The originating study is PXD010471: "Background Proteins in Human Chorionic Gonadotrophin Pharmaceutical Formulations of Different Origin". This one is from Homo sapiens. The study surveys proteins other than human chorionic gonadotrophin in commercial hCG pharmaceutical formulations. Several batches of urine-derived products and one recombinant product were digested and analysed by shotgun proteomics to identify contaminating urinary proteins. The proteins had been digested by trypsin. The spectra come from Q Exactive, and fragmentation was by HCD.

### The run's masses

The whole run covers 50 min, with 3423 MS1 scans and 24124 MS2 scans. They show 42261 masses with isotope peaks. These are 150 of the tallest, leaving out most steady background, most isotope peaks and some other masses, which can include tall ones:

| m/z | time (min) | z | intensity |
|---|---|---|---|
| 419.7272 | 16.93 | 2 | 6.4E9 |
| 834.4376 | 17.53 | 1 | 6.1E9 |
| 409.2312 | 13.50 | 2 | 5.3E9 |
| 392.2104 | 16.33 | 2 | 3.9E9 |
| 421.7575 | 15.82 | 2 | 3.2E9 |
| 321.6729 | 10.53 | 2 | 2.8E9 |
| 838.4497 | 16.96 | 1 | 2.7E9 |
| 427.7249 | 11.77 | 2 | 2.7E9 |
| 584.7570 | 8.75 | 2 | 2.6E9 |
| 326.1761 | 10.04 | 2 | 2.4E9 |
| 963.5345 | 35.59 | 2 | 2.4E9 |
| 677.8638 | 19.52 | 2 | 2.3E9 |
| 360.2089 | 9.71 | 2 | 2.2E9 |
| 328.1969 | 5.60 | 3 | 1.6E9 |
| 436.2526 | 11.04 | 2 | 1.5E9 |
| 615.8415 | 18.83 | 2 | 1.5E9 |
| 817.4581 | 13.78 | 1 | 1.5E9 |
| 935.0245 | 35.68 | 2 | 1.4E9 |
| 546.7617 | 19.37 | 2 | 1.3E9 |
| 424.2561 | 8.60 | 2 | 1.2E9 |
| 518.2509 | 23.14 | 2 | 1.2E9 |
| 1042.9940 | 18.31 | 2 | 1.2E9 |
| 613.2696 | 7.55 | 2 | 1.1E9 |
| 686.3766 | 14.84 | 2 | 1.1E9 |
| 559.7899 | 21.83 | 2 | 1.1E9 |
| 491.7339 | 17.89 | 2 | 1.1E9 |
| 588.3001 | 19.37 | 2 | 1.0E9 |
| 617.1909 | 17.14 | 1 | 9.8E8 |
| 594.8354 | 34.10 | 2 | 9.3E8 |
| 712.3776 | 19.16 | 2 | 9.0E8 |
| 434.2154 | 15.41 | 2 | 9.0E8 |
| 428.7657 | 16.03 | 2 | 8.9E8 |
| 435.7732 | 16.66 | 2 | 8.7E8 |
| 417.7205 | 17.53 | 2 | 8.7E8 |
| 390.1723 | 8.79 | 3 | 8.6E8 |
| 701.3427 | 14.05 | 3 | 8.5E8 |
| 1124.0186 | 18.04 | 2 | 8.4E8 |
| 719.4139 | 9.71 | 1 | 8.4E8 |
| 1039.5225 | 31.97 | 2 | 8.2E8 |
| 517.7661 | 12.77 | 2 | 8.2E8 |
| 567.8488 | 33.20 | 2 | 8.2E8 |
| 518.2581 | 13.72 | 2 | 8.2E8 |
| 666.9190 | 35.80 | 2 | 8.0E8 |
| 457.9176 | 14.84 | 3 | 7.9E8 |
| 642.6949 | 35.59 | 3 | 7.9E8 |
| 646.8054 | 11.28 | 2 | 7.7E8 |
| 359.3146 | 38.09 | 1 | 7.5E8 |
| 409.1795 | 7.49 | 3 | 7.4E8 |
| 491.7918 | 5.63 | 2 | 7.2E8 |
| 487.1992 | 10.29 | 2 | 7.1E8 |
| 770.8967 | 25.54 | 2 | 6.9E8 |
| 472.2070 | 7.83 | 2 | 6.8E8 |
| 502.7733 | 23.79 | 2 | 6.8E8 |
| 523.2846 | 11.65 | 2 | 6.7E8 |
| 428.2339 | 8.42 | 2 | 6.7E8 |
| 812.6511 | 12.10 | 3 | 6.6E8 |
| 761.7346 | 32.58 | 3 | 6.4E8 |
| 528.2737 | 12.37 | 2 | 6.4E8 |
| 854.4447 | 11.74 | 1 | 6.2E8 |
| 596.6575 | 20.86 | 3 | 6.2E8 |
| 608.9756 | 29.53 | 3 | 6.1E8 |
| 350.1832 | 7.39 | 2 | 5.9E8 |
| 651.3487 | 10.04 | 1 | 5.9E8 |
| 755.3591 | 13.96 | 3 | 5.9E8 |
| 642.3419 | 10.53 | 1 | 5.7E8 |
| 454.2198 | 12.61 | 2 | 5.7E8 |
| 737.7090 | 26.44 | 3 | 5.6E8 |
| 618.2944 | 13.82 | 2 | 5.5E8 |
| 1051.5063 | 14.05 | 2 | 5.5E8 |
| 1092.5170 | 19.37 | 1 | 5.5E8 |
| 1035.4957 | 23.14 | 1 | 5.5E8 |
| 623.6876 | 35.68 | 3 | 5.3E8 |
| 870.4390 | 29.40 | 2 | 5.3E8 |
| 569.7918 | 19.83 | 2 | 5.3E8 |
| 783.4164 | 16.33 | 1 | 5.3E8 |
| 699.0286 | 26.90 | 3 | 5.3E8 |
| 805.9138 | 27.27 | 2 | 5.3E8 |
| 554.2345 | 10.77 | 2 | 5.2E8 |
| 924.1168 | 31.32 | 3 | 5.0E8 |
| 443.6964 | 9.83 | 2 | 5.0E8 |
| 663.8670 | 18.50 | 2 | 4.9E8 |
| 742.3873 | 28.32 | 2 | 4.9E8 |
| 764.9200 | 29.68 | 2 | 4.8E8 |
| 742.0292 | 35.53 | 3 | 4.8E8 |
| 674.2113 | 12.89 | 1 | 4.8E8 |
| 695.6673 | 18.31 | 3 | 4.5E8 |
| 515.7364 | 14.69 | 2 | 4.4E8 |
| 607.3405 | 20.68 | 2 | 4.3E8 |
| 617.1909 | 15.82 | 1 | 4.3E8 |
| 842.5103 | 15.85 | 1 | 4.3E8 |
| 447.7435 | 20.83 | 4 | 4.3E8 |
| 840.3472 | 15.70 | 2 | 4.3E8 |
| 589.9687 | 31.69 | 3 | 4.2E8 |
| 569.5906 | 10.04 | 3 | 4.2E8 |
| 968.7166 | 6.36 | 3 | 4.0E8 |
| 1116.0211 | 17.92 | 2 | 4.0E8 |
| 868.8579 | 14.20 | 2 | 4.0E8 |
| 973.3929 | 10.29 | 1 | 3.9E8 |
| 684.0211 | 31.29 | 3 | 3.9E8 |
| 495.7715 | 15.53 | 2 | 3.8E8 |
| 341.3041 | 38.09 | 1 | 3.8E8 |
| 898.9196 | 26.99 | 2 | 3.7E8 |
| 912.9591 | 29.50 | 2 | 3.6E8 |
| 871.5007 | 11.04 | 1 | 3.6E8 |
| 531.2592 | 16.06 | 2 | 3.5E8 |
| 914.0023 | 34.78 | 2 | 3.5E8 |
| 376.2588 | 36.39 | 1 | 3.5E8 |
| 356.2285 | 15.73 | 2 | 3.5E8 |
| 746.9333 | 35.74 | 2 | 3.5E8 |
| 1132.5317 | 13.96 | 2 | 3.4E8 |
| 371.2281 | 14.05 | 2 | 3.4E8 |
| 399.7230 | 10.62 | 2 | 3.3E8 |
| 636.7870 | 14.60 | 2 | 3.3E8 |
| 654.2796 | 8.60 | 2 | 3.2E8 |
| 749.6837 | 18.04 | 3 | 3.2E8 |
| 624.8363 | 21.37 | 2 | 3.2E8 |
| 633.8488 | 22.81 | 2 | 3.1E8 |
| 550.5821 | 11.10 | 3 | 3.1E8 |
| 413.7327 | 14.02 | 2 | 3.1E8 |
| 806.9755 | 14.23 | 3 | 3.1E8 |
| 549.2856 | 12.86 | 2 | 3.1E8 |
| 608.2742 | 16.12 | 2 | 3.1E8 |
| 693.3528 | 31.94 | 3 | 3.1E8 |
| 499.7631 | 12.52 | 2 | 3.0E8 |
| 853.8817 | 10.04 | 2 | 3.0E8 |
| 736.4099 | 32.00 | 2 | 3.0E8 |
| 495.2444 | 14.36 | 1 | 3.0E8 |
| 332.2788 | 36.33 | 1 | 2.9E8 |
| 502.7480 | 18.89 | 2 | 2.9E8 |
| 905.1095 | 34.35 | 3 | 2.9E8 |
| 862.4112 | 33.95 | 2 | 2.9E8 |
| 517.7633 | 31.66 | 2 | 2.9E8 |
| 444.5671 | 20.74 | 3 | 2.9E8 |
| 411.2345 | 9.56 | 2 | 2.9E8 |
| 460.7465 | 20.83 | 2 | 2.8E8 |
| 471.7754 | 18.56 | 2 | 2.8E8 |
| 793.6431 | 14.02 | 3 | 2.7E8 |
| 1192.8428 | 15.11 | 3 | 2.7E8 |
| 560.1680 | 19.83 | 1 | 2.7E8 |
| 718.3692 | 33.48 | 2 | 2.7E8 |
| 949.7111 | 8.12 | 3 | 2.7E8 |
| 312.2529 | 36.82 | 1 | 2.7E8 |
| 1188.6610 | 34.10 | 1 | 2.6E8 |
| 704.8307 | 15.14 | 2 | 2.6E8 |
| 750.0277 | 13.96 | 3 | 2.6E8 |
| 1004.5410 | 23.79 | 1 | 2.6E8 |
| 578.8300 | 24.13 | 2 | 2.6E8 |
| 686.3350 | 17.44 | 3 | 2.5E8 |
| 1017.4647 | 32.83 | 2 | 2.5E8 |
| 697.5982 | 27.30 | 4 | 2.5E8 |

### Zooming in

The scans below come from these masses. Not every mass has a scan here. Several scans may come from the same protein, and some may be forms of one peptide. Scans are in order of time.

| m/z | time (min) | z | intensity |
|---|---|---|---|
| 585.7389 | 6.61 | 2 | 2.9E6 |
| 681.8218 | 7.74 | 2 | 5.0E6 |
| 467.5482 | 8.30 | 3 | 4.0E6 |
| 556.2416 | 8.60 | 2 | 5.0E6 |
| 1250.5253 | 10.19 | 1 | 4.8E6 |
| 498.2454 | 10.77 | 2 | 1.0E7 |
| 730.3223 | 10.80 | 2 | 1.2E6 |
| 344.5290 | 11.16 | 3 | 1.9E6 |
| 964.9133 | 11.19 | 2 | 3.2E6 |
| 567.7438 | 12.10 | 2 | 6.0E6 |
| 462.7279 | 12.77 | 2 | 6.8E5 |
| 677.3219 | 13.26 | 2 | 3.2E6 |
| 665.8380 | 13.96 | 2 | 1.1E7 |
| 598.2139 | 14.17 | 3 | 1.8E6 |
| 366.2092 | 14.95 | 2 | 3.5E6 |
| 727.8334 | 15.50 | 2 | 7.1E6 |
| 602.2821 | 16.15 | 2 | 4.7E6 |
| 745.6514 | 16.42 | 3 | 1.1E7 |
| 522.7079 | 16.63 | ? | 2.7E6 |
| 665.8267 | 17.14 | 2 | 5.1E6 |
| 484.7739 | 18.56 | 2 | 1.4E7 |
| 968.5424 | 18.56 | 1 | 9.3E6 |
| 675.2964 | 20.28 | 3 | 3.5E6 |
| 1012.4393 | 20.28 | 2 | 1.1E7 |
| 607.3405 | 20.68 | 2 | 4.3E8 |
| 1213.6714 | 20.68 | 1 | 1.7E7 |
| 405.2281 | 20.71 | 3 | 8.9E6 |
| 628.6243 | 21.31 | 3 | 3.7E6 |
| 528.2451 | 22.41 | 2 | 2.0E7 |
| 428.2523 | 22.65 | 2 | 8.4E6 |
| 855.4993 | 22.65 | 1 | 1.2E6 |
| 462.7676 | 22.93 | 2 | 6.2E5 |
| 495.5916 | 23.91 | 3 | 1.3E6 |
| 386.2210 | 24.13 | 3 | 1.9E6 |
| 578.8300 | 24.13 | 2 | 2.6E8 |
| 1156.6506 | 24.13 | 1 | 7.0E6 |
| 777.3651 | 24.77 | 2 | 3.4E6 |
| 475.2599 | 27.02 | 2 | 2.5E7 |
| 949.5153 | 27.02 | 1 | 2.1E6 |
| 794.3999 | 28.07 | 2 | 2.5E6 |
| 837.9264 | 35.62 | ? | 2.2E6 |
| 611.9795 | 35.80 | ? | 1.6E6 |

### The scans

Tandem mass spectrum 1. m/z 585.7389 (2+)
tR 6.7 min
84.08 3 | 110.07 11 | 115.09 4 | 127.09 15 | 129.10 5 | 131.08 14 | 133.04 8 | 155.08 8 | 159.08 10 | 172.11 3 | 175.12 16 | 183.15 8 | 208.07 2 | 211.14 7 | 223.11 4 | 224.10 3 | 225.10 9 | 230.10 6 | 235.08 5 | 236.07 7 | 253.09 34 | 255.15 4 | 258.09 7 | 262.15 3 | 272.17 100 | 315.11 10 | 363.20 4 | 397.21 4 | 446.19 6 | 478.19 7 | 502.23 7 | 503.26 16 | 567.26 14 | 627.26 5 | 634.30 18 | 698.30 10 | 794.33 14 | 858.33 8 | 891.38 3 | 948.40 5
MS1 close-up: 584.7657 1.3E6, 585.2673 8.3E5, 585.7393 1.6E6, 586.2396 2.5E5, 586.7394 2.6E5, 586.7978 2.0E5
Best candidate: SAGPC(cam)MGM(ox)TSR
Match confidence: confident
Source protein: Protein AMBP (AMBP, P02760)
Matched peaks:
131.08: a2
133.04: imm C(cam)
159.08: b2
175.12: y1
262.15: y2
315.11: int GPC(cam)
363.20: y3
446.19: y8-CH4SO^2+
478.19: y8^2+
503.26: y5-CH4SO
567.26: y5
634.30: y6-CH4SO
698.30: y6
794.33: y7-CH4SO
858.33: y7
891.38: y8-CH4SO
948.40: y9-CH4SO

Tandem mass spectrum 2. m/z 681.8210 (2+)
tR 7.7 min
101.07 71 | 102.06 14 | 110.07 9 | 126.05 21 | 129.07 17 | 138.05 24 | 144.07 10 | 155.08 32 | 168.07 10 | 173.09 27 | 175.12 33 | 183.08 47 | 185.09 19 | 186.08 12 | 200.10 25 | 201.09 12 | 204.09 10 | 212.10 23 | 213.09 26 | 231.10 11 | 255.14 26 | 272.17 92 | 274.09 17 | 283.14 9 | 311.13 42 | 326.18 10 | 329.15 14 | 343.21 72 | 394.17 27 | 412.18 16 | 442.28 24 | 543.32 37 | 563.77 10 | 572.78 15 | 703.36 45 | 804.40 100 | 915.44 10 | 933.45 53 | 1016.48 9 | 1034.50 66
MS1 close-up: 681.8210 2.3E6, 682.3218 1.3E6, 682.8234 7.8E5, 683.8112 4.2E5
Best candidate: EAQTETC(cam)TVAPR
Match confidence: confident
Source protein: Trefoil factor 1 (TFF1, P04155)
Matched peaks:
101.07: imm Q
102.06: a1
173.09: a2
175.12: y1
183.08: b2-H2O
200.10: int AQ
201.09: b2
213.09: int TE-H2O
231.10: int TE
255.14: y2-NH3
272.17: y2
311.13: b3-H2O
326.18: y3-NH3
329.15: b3
343.21: y3
412.18: b4-H2O
442.28: y4
543.32: y5
572.78: y10-H2O^2+
703.36: y6
804.40: y7
915.44: y8-H2O
933.45: y8
1016.48: y9-H2O
1034.50: y9

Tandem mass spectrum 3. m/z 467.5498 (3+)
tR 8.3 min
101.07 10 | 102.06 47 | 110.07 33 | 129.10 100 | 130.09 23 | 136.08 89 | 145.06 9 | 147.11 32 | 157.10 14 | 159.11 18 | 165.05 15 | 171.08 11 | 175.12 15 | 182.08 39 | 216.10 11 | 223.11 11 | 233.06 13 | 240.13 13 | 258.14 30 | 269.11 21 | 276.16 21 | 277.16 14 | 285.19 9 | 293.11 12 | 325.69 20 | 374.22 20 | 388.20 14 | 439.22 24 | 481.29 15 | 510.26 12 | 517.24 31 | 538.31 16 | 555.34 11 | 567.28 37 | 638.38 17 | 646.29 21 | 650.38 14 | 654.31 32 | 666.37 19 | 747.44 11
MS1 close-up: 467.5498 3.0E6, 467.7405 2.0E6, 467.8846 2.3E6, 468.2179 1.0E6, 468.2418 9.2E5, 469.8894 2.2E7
Best candidate: KGVCEETSGAYEK
Match confidence: confident
Source protein: Protein AMBP (AMBP, P02760)
Matched peaks:
102.06: imm E
129.10: y1-H2O
130.09: y1-NH3
136.08: imm Y
145.06: int SG
147.11: y1
157.10: int GV
216.10: int SGA
233.06: int CE
258.14: y2-H2O
276.16: y2
285.19: b3
293.11: int YE
388.20: b4
439.22: y3
510.26: y4
517.24: b5
567.28: y5
646.29: b6
654.31: y6

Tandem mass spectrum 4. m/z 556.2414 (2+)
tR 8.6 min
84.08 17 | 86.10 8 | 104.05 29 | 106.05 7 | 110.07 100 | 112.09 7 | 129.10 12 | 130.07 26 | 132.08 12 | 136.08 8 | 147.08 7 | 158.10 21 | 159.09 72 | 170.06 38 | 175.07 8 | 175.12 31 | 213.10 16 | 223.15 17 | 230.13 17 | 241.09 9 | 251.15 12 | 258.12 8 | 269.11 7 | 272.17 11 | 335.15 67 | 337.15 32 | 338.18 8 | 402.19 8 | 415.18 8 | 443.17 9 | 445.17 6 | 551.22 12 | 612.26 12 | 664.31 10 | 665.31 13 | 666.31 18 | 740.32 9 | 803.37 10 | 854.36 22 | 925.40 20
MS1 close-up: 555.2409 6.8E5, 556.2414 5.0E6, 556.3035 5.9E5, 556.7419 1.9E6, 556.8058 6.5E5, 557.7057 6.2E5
Best candidate: WANQC(cam)NYR
Match confidence: confident
Source protein: Cysteine-rich secretory protein 3 (CRISP3, P54108)
Matched peaks:
112.09: imm R-NH3
136.08: imm Y
159.09: imm W
175.12: y1
230.13: a2
258.12: b2
338.18: y2
612.26: y4
740.32: y5
854.36: y6
925.40: y7

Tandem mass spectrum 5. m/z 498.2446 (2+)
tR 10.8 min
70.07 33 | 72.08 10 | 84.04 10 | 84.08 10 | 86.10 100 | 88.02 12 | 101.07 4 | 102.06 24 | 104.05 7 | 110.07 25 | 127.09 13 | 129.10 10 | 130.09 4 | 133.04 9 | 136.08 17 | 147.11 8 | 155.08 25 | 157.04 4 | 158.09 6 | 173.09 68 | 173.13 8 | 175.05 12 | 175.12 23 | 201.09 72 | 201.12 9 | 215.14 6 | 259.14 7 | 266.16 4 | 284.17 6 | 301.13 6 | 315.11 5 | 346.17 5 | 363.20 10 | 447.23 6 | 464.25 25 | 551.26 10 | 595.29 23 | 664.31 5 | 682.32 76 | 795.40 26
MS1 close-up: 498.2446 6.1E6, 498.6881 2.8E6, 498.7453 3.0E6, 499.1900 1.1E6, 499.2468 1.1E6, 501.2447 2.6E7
Best candidate: AEISMTSTR
Match confidence: confident
Source protein: Protein AMBP (AMBP, P02760)
Matched peaks:
84.04: imm E-H2O
86.10: imm L/I
102.06: imm E
104.05: imm M
158.09: y1-NH3
173.09: a2
173.13: int IS-CO
175.12: y1
201.09: b2
201.12: int IS
259.14: y2-NH3
346.17: y3-NH3
363.20: y3
464.25: y4
595.29: y5
664.31: y6-H2O
682.32: y6
795.40: y7

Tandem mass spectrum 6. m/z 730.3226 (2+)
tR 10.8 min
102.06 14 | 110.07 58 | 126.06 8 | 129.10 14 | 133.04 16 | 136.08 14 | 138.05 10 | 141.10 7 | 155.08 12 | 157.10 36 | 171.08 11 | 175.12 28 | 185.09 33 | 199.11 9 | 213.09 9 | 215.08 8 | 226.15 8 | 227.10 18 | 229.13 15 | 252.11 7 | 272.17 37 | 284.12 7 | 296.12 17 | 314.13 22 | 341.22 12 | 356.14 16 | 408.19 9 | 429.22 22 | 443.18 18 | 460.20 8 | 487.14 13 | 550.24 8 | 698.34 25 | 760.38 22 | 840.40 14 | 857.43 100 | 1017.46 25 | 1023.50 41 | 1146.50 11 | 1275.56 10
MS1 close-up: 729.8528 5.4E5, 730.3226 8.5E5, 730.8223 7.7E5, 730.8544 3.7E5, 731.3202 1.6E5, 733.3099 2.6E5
Best candidate: SPEEC(cam)PPLC(cam)SQR
Match confidence: confident
Source protein: Multiple epidermal growth factor-like domains protein 8 (MEGF8, Q7Z7M0)
Matched peaks:
102.06: imm E
133.04: imm C(cam)
157.10: a2
175.12: y1
185.09: b2
199.11: int PE-CO
227.10: int PE
296.12: b3-H2O
314.13: b3
356.14: int PEE
429.22: y7^2+
443.18: b4
550.24: y4
760.38: y6
840.40: y7-NH3
857.43: y7
1017.46: y8
1146.50: y9
1275.56: y10

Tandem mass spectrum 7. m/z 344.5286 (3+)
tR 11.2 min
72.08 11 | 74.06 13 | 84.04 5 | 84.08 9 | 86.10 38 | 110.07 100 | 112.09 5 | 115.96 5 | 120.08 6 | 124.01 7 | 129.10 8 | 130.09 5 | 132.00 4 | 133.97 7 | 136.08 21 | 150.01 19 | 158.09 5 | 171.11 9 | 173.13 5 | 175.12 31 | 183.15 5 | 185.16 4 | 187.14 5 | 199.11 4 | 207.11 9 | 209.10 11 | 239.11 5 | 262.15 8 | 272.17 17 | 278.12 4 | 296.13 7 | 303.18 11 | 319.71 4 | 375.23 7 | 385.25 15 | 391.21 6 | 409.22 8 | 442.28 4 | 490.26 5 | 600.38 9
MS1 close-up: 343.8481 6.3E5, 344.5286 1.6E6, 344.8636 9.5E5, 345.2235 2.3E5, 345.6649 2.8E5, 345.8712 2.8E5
Best candidate: HASLHTPLR
Match confidence: confident
Source protein: Natural cytotoxicity triggering receptor 3 ligand 1 (NCR3LG1, Q68D85)
Matched peaks:
74.06: imm T
86.10: imm L/I
110.07: imm H
112.09: imm R-NH3
158.09: y1-NH3
171.11: int TP-CO
175.12: y1
199.11: int TP
209.10: b2
239.11: int HT
278.12: b3-H2O
296.13: b3
303.18: y5-H2O^2+
385.25: y3
391.21: b4-H2O
409.22: b4

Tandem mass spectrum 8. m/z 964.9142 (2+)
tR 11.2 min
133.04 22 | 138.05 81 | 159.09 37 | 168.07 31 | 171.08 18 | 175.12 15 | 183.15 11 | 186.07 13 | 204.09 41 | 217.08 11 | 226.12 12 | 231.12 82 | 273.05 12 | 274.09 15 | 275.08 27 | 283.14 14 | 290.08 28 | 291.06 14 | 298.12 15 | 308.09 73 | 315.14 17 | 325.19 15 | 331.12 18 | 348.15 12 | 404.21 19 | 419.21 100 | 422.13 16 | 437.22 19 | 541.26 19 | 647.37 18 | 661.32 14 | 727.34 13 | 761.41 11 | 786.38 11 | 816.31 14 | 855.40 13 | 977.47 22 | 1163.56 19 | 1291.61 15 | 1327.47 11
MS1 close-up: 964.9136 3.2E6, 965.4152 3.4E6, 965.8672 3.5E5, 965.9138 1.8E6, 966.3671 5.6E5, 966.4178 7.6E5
Best candidate: GNKHPINSEWQTDNC(cam)E
Match confidence: confident
Source protein: Beta-microseminoprotein (MSMB, P08118)
Matched peaks:
133.04: imm C(cam)
159.09: imm W
283.14: b3-NH3
290.08: y2-H2O
308.09: y2
325.19: int PIN
331.12: int NSE
419.21: b4-H2O
422.13: y3
437.22: b4
541.26: int PINSE
647.37: b6
727.34: int PINSEW
761.41: b7
977.47: b9
1163.56: b10
1291.61: b11

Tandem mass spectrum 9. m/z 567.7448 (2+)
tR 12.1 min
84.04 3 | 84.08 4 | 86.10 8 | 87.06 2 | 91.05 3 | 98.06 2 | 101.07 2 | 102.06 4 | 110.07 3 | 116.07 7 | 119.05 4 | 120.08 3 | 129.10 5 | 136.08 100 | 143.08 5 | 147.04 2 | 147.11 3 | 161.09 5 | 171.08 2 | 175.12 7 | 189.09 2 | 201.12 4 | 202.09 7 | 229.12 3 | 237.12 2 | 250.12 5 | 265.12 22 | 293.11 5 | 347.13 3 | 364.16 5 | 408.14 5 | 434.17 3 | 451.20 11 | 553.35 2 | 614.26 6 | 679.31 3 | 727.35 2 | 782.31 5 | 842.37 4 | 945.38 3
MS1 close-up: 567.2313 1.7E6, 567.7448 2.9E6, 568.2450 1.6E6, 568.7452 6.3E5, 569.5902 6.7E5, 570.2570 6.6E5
Best candidate: YEDLYSNCK
Match confidence: confident
Source protein: Cysteine-rich secretory protein 3 (CRISP3, P54108)
Matched peaks:
84.04: imm E-H2O
84.08: imm K-NH3
86.10: imm L/I
87.06: imm N
102.06: imm E
129.10: y1-H2O
136.08: imm Y
147.11: y1
201.12: int DL-CO
229.12: int DL
250.12: y2
265.12: a2
293.11: b2
347.13: y3-NH3
364.16: y3
408.14: b3
434.17: y4-NH3
451.20: y4
614.26: y5
727.35: y6
842.37: y7

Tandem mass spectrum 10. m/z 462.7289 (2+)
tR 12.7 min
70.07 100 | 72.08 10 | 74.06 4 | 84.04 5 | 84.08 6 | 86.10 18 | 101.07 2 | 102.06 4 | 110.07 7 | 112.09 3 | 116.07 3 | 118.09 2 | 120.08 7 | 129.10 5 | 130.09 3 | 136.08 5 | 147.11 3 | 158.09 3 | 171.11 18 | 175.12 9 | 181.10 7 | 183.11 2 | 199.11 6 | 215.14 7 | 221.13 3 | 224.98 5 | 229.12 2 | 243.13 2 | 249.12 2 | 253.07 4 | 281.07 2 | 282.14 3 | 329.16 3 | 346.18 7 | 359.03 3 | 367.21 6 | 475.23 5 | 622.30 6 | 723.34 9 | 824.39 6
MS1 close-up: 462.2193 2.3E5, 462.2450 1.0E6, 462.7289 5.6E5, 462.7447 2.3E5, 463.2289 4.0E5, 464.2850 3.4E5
Best candidate: not identified

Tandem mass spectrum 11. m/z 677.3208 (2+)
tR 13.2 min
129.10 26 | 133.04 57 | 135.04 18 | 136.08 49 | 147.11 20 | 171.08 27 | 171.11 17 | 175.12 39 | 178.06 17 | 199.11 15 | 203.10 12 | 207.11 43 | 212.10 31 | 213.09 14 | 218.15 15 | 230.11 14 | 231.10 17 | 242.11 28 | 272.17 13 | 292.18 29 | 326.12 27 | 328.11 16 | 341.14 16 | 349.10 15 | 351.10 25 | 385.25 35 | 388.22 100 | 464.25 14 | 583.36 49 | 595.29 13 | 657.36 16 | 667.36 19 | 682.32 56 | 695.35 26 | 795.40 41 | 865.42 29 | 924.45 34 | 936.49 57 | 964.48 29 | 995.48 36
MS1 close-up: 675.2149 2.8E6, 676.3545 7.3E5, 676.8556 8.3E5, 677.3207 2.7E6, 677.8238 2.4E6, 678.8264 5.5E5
Compared with scan 5, this peptide measures about 358.15 Da heavier. Recurring here: that scan's y1, y4, y5, y6 and y7.
Best candidate: GATEAEISMTSTR
Match confidence: confident
Source protein: Protein AMBP (AMBP, P02760)
Matched peaks:
175.12: y1
212.10: b3-H2O
230.11: b3
341.14: b4-H2O
464.25: y4
595.29: y5
682.32: y6
795.40: y7
924.45: y8
995.48: y9

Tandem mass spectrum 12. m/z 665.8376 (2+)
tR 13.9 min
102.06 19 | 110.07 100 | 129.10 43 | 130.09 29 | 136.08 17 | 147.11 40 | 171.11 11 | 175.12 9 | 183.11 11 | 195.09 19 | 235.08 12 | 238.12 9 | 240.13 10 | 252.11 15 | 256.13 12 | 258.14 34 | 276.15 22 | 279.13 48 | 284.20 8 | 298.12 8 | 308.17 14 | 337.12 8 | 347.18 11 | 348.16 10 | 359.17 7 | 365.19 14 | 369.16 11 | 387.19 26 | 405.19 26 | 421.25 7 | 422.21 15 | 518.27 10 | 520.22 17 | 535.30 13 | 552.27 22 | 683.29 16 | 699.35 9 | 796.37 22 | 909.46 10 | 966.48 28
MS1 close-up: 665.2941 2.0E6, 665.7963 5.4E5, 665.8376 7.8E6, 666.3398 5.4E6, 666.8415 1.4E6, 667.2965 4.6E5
Best candidate: INHGILYDEEK
Match confidence: confident
Source protein: Complement factor H-related protein 1 (CFHR1, Q03591) (or a close relative)
Matched peaks:
102.06: imm E
110.07: imm H
129.10: y1-H2O
130.09: y1-NH3
136.08: imm Y
147.11: y1
171.11: int GI
195.09: int HG
252.11: int NH
258.14: y2-H2O
276.15: y2
284.20: int GIL
308.17: int HGI
347.18: b3-H2O
348.16: b3-NH3
365.19: b3
387.19: y3-H2O
421.25: int HGIL
422.21: b4
518.27: b5-NH3
520.22: y4
535.30: b5
552.27: y9^2+
683.29: y5
796.37: y6
909.46: y7
966.48: y8

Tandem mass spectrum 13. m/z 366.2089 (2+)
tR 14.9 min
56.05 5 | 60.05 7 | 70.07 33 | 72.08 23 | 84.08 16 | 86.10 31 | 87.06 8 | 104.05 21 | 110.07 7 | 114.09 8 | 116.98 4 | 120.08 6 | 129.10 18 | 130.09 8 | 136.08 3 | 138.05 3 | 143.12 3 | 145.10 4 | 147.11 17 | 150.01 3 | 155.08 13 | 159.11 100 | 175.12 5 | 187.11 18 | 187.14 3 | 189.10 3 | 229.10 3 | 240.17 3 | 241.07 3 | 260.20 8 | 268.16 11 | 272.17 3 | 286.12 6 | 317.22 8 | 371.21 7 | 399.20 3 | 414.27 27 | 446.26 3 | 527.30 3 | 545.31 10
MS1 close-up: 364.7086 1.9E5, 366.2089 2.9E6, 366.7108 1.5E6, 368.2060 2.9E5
Best candidate: SVMPGLK
Match confidence: confident
Source protein: Inter-alpha-trypsin inhibitor heavy chain H4 (ITIH4, Q14624)
Matched peaks:
60.05: a1
70.07: imm P
72.08: imm V
84.08: imm K-NH3
86.10: imm L/I
104.05: imm M
129.10: y1-H2O
130.09: y1-NH3
147.11: y1
155.08: int PG
159.11: a2
187.11: b2
229.10: int MP
260.20: y2
268.16: int PGL
286.12: int MPG
317.22: y3
399.20: int MPGL
414.27: y4
545.31: y5

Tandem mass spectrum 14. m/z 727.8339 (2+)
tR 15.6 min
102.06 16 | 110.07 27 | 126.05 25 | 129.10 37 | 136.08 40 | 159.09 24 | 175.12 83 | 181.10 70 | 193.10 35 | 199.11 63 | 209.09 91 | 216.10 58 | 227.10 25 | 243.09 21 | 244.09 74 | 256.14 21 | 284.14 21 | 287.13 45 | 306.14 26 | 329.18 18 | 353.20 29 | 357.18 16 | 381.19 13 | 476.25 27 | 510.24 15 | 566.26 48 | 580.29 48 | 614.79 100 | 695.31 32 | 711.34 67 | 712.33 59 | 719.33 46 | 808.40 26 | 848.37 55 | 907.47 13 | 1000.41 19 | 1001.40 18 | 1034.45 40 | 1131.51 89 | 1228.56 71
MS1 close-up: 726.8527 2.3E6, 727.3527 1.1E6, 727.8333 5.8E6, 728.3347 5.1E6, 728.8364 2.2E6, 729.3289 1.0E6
Best candidate: EPPPWENEATER
Match confidence: confident
Source protein: Interleukin-2 receptor subunit alpha (IL2RA, P01589)
Matched peaks:
102.06: a1
159.09: imm W
175.12: y1
199.11: a2
209.09: b2-H2O
216.10: int EN-CO
227.10: b2
244.09: int EN
256.14: int PW-CO
284.14: int PW
287.13: y2-NH3
306.14: b3-H2O
381.19: int PPW
476.25: y4
510.24: int PPWE
566.26: y9^2+
614.79: y10^2+
719.33: y6
848.37: y7
1034.45: y8
1131.51: y9
1228.56: y10

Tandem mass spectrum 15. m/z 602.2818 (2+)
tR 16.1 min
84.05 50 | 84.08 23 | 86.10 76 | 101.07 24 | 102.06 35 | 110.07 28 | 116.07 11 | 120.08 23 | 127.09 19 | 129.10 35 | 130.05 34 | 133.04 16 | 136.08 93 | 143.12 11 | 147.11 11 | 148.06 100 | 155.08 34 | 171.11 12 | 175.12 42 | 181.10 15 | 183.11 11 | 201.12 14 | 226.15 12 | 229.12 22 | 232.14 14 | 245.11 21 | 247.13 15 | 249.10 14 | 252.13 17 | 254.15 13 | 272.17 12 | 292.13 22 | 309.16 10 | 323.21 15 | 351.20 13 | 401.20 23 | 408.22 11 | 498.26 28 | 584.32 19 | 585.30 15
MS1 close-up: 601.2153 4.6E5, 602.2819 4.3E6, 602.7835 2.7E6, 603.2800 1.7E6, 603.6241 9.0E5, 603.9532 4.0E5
Best candidate: LDYQEGPPGVE
Match confidence: confident
Source protein: Inter-alpha-trypsin inhibitor heavy chain H4 (ITIH4, Q14624)
Matched peaks:
84.05: imm E-H2O
86.10: imm L/I
101.07: imm Q
102.06: imm E
130.05: y1-H2O
136.08: imm Y
148.06: y1
201.12: a2
229.12: b2
247.13: y2
252.13: int GPP
254.15: int PGV
309.16: int GPPG
351.20: int PPGV
401.20: y4
498.26: y5

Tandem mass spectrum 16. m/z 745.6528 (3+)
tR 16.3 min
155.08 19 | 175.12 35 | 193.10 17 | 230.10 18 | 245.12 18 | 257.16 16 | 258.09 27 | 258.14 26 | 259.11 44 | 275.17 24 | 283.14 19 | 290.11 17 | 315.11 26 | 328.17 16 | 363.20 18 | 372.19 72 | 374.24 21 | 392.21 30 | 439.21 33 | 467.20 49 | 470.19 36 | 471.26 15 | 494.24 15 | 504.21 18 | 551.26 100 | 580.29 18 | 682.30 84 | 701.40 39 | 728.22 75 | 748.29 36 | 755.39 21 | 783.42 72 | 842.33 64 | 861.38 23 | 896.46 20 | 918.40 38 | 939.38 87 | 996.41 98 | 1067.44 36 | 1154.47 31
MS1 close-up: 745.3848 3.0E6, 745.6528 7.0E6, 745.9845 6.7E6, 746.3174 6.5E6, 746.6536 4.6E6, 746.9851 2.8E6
Best candidate: KEDSC(cam)QLGYSAGPC(cam)MGMTSR
Match confidence: confident
Source protein: Protein AMBP (AMBP, P02760)
Matched peaks:
155.08: int GP
175.12: y1
230.10: int PC(cam)-CO
245.12: y2-NH3
258.09: int PC(cam)
258.14: b2
290.11: int GMT
315.11: int GPC(cam)
363.20: y3
470.19: y8^2+
494.24: y4
551.26: y5
682.30: y6
748.29: b6
842.33: y7
861.38: b7
918.40: b8
939.38: y8
996.41: y9
1067.44: y10
1154.47: y11

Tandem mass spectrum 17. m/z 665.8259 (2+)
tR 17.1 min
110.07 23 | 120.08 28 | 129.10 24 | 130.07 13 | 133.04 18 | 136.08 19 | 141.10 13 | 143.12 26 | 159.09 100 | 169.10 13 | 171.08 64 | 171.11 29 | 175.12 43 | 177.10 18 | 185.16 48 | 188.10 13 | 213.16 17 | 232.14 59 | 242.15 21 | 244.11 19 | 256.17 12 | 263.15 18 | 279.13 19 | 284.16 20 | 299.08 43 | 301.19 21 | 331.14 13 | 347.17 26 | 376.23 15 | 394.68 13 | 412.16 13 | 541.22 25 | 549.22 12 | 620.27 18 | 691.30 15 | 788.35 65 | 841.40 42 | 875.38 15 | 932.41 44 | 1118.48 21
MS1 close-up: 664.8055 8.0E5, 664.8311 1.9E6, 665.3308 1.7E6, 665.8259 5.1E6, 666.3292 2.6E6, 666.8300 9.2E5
Best candidate: VLWGSPAASDDGR
Match confidence: confident
Source protein: Inter-alpha-trypsin inhibitor heavy chain H4 (ITIH4, Q14624)
Matched peaks:
141.10: int PA-CO
159.09: imm W
169.10: int PA
175.12: y1
185.16: a2
213.16: b2
232.14: y2
244.11: int WG
331.14: int WGS
347.17: y3
394.68: y8^2+
549.22: y5
620.27: y6
691.30: y7
788.35: y8
875.38: y9
932.41: y10
1118.48: y11

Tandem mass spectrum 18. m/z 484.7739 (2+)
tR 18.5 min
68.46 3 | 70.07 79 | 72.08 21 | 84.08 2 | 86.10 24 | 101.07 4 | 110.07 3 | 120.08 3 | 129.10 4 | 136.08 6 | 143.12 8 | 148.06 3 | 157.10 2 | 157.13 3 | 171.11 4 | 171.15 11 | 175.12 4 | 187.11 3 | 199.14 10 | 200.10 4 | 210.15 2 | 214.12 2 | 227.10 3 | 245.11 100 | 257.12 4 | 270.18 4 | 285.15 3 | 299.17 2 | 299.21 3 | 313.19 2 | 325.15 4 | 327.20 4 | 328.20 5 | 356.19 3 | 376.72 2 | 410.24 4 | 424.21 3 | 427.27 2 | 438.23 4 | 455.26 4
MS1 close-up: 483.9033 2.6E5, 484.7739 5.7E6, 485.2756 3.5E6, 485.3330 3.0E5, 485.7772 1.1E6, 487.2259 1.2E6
Best candidate: VVAQGVGIPE
Match confidence: confident
Source protein: Protein AMBP (AMBP, P02760)
Matched peaks:
70.07: imm P
72.08: imm V
86.10: imm L/I
101.07: imm Q
129.10: int GV-CO
143.12: int VA-CO
148.06: y1
157.10: int GV
171.11: int VA
171.15: a2
199.14: b2
200.10: int AQ
214.12: int GVG
227.10: y2-H2O
245.11: y2
257.12: int AQG
270.18: b3
285.15: int QGV
299.17: int VAQ
327.20: int GVGI
356.19: int VAQG
427.27: a5
438.23: b5-NH3
455.26: b5

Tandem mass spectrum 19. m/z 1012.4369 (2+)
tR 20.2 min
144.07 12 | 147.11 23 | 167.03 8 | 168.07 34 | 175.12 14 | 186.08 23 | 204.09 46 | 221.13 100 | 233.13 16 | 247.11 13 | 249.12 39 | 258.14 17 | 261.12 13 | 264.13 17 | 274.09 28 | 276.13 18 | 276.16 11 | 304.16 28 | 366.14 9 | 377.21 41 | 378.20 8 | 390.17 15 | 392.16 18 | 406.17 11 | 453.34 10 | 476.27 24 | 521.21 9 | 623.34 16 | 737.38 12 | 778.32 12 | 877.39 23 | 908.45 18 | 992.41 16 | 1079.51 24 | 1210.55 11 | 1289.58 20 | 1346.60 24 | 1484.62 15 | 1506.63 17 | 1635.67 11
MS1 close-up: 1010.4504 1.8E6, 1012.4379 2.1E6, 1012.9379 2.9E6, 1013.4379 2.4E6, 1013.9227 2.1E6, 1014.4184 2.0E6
Best candidate: TFQYGGC(cam)MGNGNNFVTEK
Match confidence: confident
Source protein: Protein AMBP (AMBP, P02760)
Matched peaks:
147.11: y1
221.13: a2
249.12: b2
258.14: y2-H2O
276.13: int FQ
276.16: y2
406.17: int QYGG
476.27: y4
623.34: y5
737.38: y6
908.45: y8
1079.51: y10
1210.55: y11
1484.62: y14

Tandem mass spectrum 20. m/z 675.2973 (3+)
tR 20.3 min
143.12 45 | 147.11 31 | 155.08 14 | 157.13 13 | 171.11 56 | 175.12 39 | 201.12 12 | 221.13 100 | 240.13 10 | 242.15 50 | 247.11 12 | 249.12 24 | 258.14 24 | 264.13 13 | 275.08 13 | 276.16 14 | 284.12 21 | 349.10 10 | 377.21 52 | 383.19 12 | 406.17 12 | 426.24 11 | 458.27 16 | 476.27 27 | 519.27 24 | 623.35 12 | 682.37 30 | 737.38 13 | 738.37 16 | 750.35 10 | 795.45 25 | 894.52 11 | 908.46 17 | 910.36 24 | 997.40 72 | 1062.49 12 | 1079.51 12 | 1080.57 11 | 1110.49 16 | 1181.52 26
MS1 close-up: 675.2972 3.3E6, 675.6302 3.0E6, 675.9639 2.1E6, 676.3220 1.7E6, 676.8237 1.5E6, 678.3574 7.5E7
The same neutral mass as scan 19, at another charge and at about the same time. The peaks in common include that scan's b2, y1, y2, y4, y5, y6, y8 and y10.
Best candidate: TFQYGGC(cam)MGNGNNFVTEK
Match confidence: confident
Source protein: Protein AMBP (AMBP, P02760)
Matched peaks:
147.11: y1
221.13: a2
249.12: b2
258.14: y2-H2O
275.08: int GGC(cam)
276.16: y2
349.10: int GC(cam)M
377.21: y3
406.17: int QYGG
458.27: y4-H2O
476.27: y4
623.35: y5
737.38: y6
908.46: y8
1062.49: y10-NH3
1079.51: y10

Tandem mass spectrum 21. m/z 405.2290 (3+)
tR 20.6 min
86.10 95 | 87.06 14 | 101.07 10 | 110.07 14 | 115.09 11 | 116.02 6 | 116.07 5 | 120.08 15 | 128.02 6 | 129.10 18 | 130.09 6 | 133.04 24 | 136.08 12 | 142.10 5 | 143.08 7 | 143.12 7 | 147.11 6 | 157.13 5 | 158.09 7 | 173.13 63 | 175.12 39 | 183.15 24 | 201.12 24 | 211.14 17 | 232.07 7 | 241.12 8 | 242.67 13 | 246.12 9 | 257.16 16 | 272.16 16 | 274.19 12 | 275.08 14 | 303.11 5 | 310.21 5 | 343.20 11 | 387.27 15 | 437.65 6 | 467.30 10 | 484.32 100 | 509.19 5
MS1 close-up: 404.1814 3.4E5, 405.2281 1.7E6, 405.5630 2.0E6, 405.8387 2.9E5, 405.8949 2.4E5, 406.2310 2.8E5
Best candidate: TVAAC(cam)NLPIVR
Match confidence: confident
Source protein: Protein AMBP (AMBP, P02760)
Matched peaks:
86.10: imm L/I
87.06: imm N
115.09: int AA-CO
133.04: imm C(cam)
143.08: int AA
158.09: y1-NH3
173.13: a2
175.12: y1
183.15: int LP-CO
201.12: b2
211.14: int LP
232.07: int AC(cam)
242.67: y4^2+
257.16: y2-NH3
272.16: b3
274.19: y2
275.08: int C(cam)N
303.11: int AAC(cam)
310.21: int PIV
343.20: b4
387.27: y3
467.30: y4-NH3
484.32: y4

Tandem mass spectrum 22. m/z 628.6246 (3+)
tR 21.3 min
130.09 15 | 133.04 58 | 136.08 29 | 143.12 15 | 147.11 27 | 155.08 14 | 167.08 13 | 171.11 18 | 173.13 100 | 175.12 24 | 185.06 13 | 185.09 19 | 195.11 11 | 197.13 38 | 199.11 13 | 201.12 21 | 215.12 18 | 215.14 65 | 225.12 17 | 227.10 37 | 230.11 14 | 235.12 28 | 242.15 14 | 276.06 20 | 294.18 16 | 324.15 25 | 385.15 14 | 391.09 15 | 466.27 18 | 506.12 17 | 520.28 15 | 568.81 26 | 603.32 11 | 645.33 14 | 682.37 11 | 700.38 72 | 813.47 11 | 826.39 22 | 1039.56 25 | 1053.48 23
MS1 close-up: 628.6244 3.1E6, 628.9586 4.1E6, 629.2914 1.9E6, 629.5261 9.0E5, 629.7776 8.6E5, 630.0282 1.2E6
Best candidate: ELC(cam)DDDPPEIPHATFK
Match confidence: confident
Source protein: Interleukin-2 receptor subunit alpha (IL2RA, P01589)
Matched peaks:
130.09: y1-NH3
133.04: imm C(cam)
147.11: y1
215.14: a2
225.12: b2-H2O
294.18: y2
324.15: int PPE
385.15: b3-H2O
391.09: int C(cam)DD
466.27: y4
506.12: int C(cam)DDD
520.28: y9^2+
568.81: y10^2+
603.32: y5
682.37: y6-H2O
700.38: y6
813.47: y7
1039.56: y9

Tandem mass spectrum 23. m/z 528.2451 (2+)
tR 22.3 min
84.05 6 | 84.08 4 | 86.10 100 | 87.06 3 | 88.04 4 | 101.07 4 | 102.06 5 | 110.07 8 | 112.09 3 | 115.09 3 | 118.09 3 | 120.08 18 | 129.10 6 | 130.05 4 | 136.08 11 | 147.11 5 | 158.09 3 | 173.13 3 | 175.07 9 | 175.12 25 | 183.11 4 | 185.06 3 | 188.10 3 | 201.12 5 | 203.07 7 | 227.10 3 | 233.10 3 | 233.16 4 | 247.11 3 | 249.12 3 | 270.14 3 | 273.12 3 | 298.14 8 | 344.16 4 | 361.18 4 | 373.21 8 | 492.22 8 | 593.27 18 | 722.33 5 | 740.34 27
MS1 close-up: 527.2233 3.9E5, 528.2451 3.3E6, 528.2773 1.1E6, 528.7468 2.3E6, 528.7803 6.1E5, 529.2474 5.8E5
Best candidate: DSIFTMADR
Match confidence: confident
Source protein: Protein AMBP (AMBP, P02760)
Matched peaks:
86.10: imm L/I
88.04: a1
112.09: imm R-NH3
120.08: imm F
158.09: y1-NH3
173.13: int SI-CO
175.07: a2
175.12: y1
183.11: int SI-H2O
185.06: b2-H2O
201.12: int SI
203.07: b2
233.10: int TM
249.12: int FT
273.12: y2-NH3
298.14: b3-H2O
344.16: y3-NH3
361.18: y3
492.22: y4
593.27: y5
722.33: y6-H2O
740.34: y6

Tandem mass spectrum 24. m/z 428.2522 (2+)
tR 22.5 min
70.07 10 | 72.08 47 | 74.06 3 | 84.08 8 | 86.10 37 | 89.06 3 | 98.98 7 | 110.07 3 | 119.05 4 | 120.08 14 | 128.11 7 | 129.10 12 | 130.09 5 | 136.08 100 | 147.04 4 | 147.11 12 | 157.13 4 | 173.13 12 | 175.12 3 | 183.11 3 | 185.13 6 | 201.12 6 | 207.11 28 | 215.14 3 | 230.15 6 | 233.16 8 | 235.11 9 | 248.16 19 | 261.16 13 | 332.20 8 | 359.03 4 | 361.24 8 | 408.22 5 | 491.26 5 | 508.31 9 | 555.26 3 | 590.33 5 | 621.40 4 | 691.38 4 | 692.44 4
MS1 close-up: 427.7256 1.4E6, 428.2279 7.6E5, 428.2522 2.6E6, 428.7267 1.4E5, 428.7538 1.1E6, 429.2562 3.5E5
Best candidate: YAIFLTK
Match confidence: confident
Source protein: Protein AMBP (AMBP, P02760)
Matched peaks:
74.06: imm T
84.08: imm K-NH3
86.10: imm L/I
120.08: imm F
129.10: y1-H2O
130.09: y1-NH3
136.08: imm Y
147.11: y1
157.13: int AI-CO
185.13: int AI
207.11: a2
215.14: int LT
230.15: y2-H2O
233.16: int IF-CO
235.11: b2
248.16: y2
261.16: int IF
332.20: int AIF
361.24: y3
508.31: y4
590.33: b5-H2O
621.40: y5
691.38: b6-H2O

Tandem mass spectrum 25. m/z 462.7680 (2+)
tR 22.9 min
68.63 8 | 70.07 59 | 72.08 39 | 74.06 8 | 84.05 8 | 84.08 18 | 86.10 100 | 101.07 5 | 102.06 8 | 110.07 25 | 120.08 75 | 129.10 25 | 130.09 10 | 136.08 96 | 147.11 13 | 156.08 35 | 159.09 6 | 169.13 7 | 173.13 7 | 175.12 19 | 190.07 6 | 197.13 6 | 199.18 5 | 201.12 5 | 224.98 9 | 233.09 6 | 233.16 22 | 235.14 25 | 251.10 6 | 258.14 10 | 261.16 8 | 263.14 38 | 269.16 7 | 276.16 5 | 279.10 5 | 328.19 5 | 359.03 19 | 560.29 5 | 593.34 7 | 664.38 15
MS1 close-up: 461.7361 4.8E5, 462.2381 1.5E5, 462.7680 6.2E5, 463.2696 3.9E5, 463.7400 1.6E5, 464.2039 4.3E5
Best candidate: LFAAYLAR
Match confidence: doubtful
Source protein: Multiple epidermal growth factor-like domains protein 8 (MEGF8, Q7Z7M0), if the peptide is right
Matched peaks:
86.10: imm L/I
120.08: imm F
136.08: imm Y
175.12: y1
233.16: a2
261.16: b2
593.34: y5
664.38: y6

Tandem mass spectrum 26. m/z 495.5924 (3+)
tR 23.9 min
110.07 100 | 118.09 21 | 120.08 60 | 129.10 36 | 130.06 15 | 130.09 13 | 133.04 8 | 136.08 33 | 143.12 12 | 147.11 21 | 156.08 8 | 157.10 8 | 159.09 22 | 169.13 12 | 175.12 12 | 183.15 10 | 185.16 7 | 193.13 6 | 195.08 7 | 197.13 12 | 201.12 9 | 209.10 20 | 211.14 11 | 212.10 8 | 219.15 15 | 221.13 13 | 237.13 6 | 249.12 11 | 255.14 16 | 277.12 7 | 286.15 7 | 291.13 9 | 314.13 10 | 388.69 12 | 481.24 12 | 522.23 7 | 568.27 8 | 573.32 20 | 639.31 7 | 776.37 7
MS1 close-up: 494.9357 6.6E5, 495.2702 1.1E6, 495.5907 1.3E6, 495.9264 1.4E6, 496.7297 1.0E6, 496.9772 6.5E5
Best candidate: NPLVWVHASPEHV
Match confidence: confident
Source protein: Inter-alpha-trypsin inhibitor heavy chain H4 (ITIH4, Q14624)
Matched peaks:
110.07: imm H
118.09: y1
159.09: imm W
195.08: b2-NH3
212.10: b2
237.13: y2-H2O
255.14: y2
314.13: int SPE
388.69: y7^2+
481.24: y4
568.27: y5
639.31: y6
776.37: y7

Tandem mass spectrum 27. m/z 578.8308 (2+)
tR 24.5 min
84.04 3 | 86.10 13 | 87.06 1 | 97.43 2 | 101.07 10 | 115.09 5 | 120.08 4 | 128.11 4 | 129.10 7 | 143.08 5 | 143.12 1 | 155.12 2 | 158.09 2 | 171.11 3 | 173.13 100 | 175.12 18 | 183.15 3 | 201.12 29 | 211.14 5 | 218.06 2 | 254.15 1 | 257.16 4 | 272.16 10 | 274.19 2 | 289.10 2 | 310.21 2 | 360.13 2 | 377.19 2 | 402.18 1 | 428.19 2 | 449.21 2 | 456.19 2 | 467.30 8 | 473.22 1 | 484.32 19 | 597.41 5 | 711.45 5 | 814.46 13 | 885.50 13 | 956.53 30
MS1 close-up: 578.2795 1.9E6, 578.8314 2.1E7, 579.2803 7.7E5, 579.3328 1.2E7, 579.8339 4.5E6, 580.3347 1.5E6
Compared with scan 21, this peptide measures about 57.02 Da lighter. Shared peaks include that scan's b2, b3, y1, y2 and y4.
Best candidate: TVAACNLPIVR
Match confidence: confident
Source protein: Protein AMBP (AMBP, P02760)
Matched peaks:
86.10: imm L/I
87.06: imm N
115.09: int AA-CO
143.08: int AA
143.12: int VA-CO
158.09: y1-NH3
171.11: int VA
173.13: a2
175.12: y1
183.15: int LP-CO
201.12: b2
211.14: int LP
218.06: int CN
254.15: b3-H2O
257.16: y2-NH3
272.16: b3
274.19: y2
289.10: int ACN
310.21: int PIV
360.13: int AACN
402.18: int ACNL
428.19: b5-H2O
467.30: y4-NH3
484.32: y4
597.41: y5
711.45: y6
814.46: y7
885.50: y8
956.53: y9

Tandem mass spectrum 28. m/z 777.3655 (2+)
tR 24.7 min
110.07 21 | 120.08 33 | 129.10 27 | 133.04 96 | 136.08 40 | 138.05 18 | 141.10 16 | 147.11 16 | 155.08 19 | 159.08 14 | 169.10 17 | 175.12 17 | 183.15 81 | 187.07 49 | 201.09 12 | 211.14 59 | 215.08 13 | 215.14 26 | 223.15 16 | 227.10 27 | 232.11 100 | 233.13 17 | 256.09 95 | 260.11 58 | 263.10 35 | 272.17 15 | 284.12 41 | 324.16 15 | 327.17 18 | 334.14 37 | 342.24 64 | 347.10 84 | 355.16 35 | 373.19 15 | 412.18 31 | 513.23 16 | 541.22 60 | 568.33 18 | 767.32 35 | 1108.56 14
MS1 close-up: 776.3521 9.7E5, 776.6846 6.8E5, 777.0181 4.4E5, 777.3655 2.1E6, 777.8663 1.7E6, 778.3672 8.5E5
Best candidate: GEC(cam)VPGEQEPEPIL
Match confidence: leaning
Source protein: Protein AMBP (AMBP, P02760), if the peptide is right
Matched peaks:
133.04: imm C(cam)
159.08: a2
187.07: b2
342.24: y3
347.10: b3
568.33: y5
1108.56: y10

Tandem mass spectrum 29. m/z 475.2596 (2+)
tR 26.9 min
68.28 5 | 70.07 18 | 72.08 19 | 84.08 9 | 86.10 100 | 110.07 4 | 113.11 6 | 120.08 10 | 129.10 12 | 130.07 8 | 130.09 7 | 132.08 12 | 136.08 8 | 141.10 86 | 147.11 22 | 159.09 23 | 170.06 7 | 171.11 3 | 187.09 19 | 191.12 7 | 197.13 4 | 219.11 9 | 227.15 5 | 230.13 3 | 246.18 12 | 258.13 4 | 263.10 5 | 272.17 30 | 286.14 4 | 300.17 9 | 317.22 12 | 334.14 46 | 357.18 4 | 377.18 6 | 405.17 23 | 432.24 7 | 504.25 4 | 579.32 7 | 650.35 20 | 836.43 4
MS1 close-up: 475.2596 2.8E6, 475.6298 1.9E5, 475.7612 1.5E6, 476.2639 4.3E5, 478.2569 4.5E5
Best candidate: LWAFDAVK
Match confidence: confident
Source protein: Protein AMBP (AMBP, P02760)
Matched peaks:
72.08: imm V
84.08: imm K-NH3
86.10: imm L/I
120.08: imm F
129.10: y1-H2O
130.09: y1-NH3
147.11: y1
159.09: imm W
171.11: int AV
191.12: int AF-CO
219.11: int AF
246.18: y2
263.10: int FD
272.17: a2
286.14: int DAV
300.17: b2
317.22: y3
334.14: int AFD
405.17: int AFDA
432.24: y4
579.32: y5
650.35: y6
836.43: y7

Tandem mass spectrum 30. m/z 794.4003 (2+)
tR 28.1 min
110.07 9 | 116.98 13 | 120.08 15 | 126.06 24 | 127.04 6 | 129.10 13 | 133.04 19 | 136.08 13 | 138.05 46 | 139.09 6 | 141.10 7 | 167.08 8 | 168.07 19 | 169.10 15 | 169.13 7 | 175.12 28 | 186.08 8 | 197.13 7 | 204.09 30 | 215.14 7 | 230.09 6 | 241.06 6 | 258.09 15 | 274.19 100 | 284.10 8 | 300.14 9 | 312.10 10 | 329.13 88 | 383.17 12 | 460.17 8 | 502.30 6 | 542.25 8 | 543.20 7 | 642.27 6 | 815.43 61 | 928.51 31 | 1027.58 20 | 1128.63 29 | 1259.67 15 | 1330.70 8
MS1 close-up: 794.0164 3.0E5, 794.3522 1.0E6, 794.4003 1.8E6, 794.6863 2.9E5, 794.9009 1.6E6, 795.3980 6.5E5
Best candidate: C(cam)PAMTVLPSEIDVR
Match confidence: confident
Source protein: Plexin-D1 (PLXND1, Q9Y4D7)
Matched peaks:
133.04: a1
141.10: int PA-CO
169.10: int PA
175.12: y1
230.09: a2
258.09: b2
274.19: y2
300.14: int PAM
329.13: b3
460.17: b4
502.30: y4
542.25: int PSEID
543.20: b5-H2O
642.27: b6-H2O
815.43: y7
928.51: y8
1027.58: y9
1128.63: y10
1259.67: y11
1330.70: y12

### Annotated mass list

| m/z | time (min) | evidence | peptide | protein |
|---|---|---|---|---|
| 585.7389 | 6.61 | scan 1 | SAGPC(cam)MGM(ox)TSR | AMBP |
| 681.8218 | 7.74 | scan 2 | EAQTETC(cam)TVAPR | TFF1 |
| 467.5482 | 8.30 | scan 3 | KGVCEETSGAYEK | AMBP |
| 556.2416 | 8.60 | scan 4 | WANQC(cam)NYR | CRISP3 |
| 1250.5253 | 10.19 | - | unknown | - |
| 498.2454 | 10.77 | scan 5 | AEISMTSTR | AMBP |
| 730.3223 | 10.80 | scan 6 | SPEEC(cam)PPLC(cam)SQR | MEGF8 |
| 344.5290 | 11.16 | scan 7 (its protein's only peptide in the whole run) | HASLHTPLR | NCR3LG1 (rests on one peptide) |
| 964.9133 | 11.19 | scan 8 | GNKHPINSEWQTDNC(cam)E | MSMB |
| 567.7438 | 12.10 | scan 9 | YEDLYSNCK | CRISP3 |
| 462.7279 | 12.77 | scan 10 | unknown | - |
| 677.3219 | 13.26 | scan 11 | GATEAEISMTSTR | AMBP |
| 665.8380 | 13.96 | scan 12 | INHGILYDEEK | CFHR1 (or a close relative) |
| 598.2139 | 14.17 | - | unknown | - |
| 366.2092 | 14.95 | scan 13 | SVMPGLK | ITIH4 |
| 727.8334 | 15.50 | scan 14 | EPPPWENEATER | IL2RA |
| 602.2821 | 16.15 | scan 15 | LDYQEGPPGVE | ITIH4 |
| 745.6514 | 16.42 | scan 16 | KEDSC(cam)QLGYSAGPC(cam)MGMTSR | AMBP |
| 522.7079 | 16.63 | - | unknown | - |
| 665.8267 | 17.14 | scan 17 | VLWGSPAASDDGR | ITIH4 |
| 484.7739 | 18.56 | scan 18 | VVAQGVGIPE | AMBP |
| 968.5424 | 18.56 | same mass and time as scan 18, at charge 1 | VVAQGVGIPE | AMBP |
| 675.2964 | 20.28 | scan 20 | TFQYGGC(cam)MGNGNNFVTEK | AMBP |
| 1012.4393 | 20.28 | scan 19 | TFQYGGC(cam)MGNGNNFVTEK | AMBP |
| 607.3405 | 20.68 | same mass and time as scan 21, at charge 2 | TVAAC(cam)NLPIVR | AMBP |
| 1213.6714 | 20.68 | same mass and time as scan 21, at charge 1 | TVAAC(cam)NLPIVR | AMBP |
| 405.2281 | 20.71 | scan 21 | TVAAC(cam)NLPIVR | AMBP |
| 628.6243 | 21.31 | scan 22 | ELC(cam)DDDPPEIPHATFK | IL2RA |
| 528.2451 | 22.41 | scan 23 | DSIFTMADR | AMBP |
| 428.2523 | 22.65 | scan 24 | YAIFLTK | AMBP |
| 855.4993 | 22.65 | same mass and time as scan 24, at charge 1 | YAIFLTK | AMBP |
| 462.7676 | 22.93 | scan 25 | LFAAYLAR (only a guess) | MEGF8, if the peptide is right |
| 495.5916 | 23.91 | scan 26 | NPLVWVHASPEHV | ITIH4 |
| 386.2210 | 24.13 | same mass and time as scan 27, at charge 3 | TVAACNLPIVR | AMBP |
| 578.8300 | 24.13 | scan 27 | TVAACNLPIVR | AMBP |
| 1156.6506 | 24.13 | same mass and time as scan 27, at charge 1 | TVAACNLPIVR | AMBP |
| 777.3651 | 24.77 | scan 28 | GEC(cam)VPGEQEPEPIL (uncertain) | AMBP, if the peptide is right |
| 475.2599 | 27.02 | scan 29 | LWAFDAVK | AMBP |
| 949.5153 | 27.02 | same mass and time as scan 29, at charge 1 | LWAFDAVK | AMBP |
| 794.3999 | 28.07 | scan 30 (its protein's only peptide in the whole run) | C(cam)PAMTVLPSEIDVR | PLXND1 (rests on one peptide) |
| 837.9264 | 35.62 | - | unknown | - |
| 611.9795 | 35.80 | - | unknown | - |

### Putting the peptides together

- Scans 1, 3, 5, 11, 16, 18, 19, 20, 21, 23, 24, 27 and 29: 11 peptides of Protein AMBP (AMBP, P02760). These scans cover residues 73-85, 88-100, 130-136, 167-185, 227-246, 258-275, 283-293 and 302-309 of its 352 residues. Scan 28 may belong here too.
- Scans 4 and 9: 2 peptides of Cysteine-rich secretory protein 3 (CRISP3, P54108). These scans cover residues 76-83 and 209-217 of its 245 residues.
- Scans 13, 15, 17 and 26: 4 peptides of Inter-alpha-trypsin inhibitor heavy chain H4 (ITIH4, Q14624). These scans cover residues 789-801, 820-826, 882-894 and 912-922 of its 930 residues.
- Scans 14 and 22: 2 peptides of Interleukin-2 receptor subunit alpha (IL2RA, P01589). These scans cover residues 22-37 and 127-138 of its 272 residues.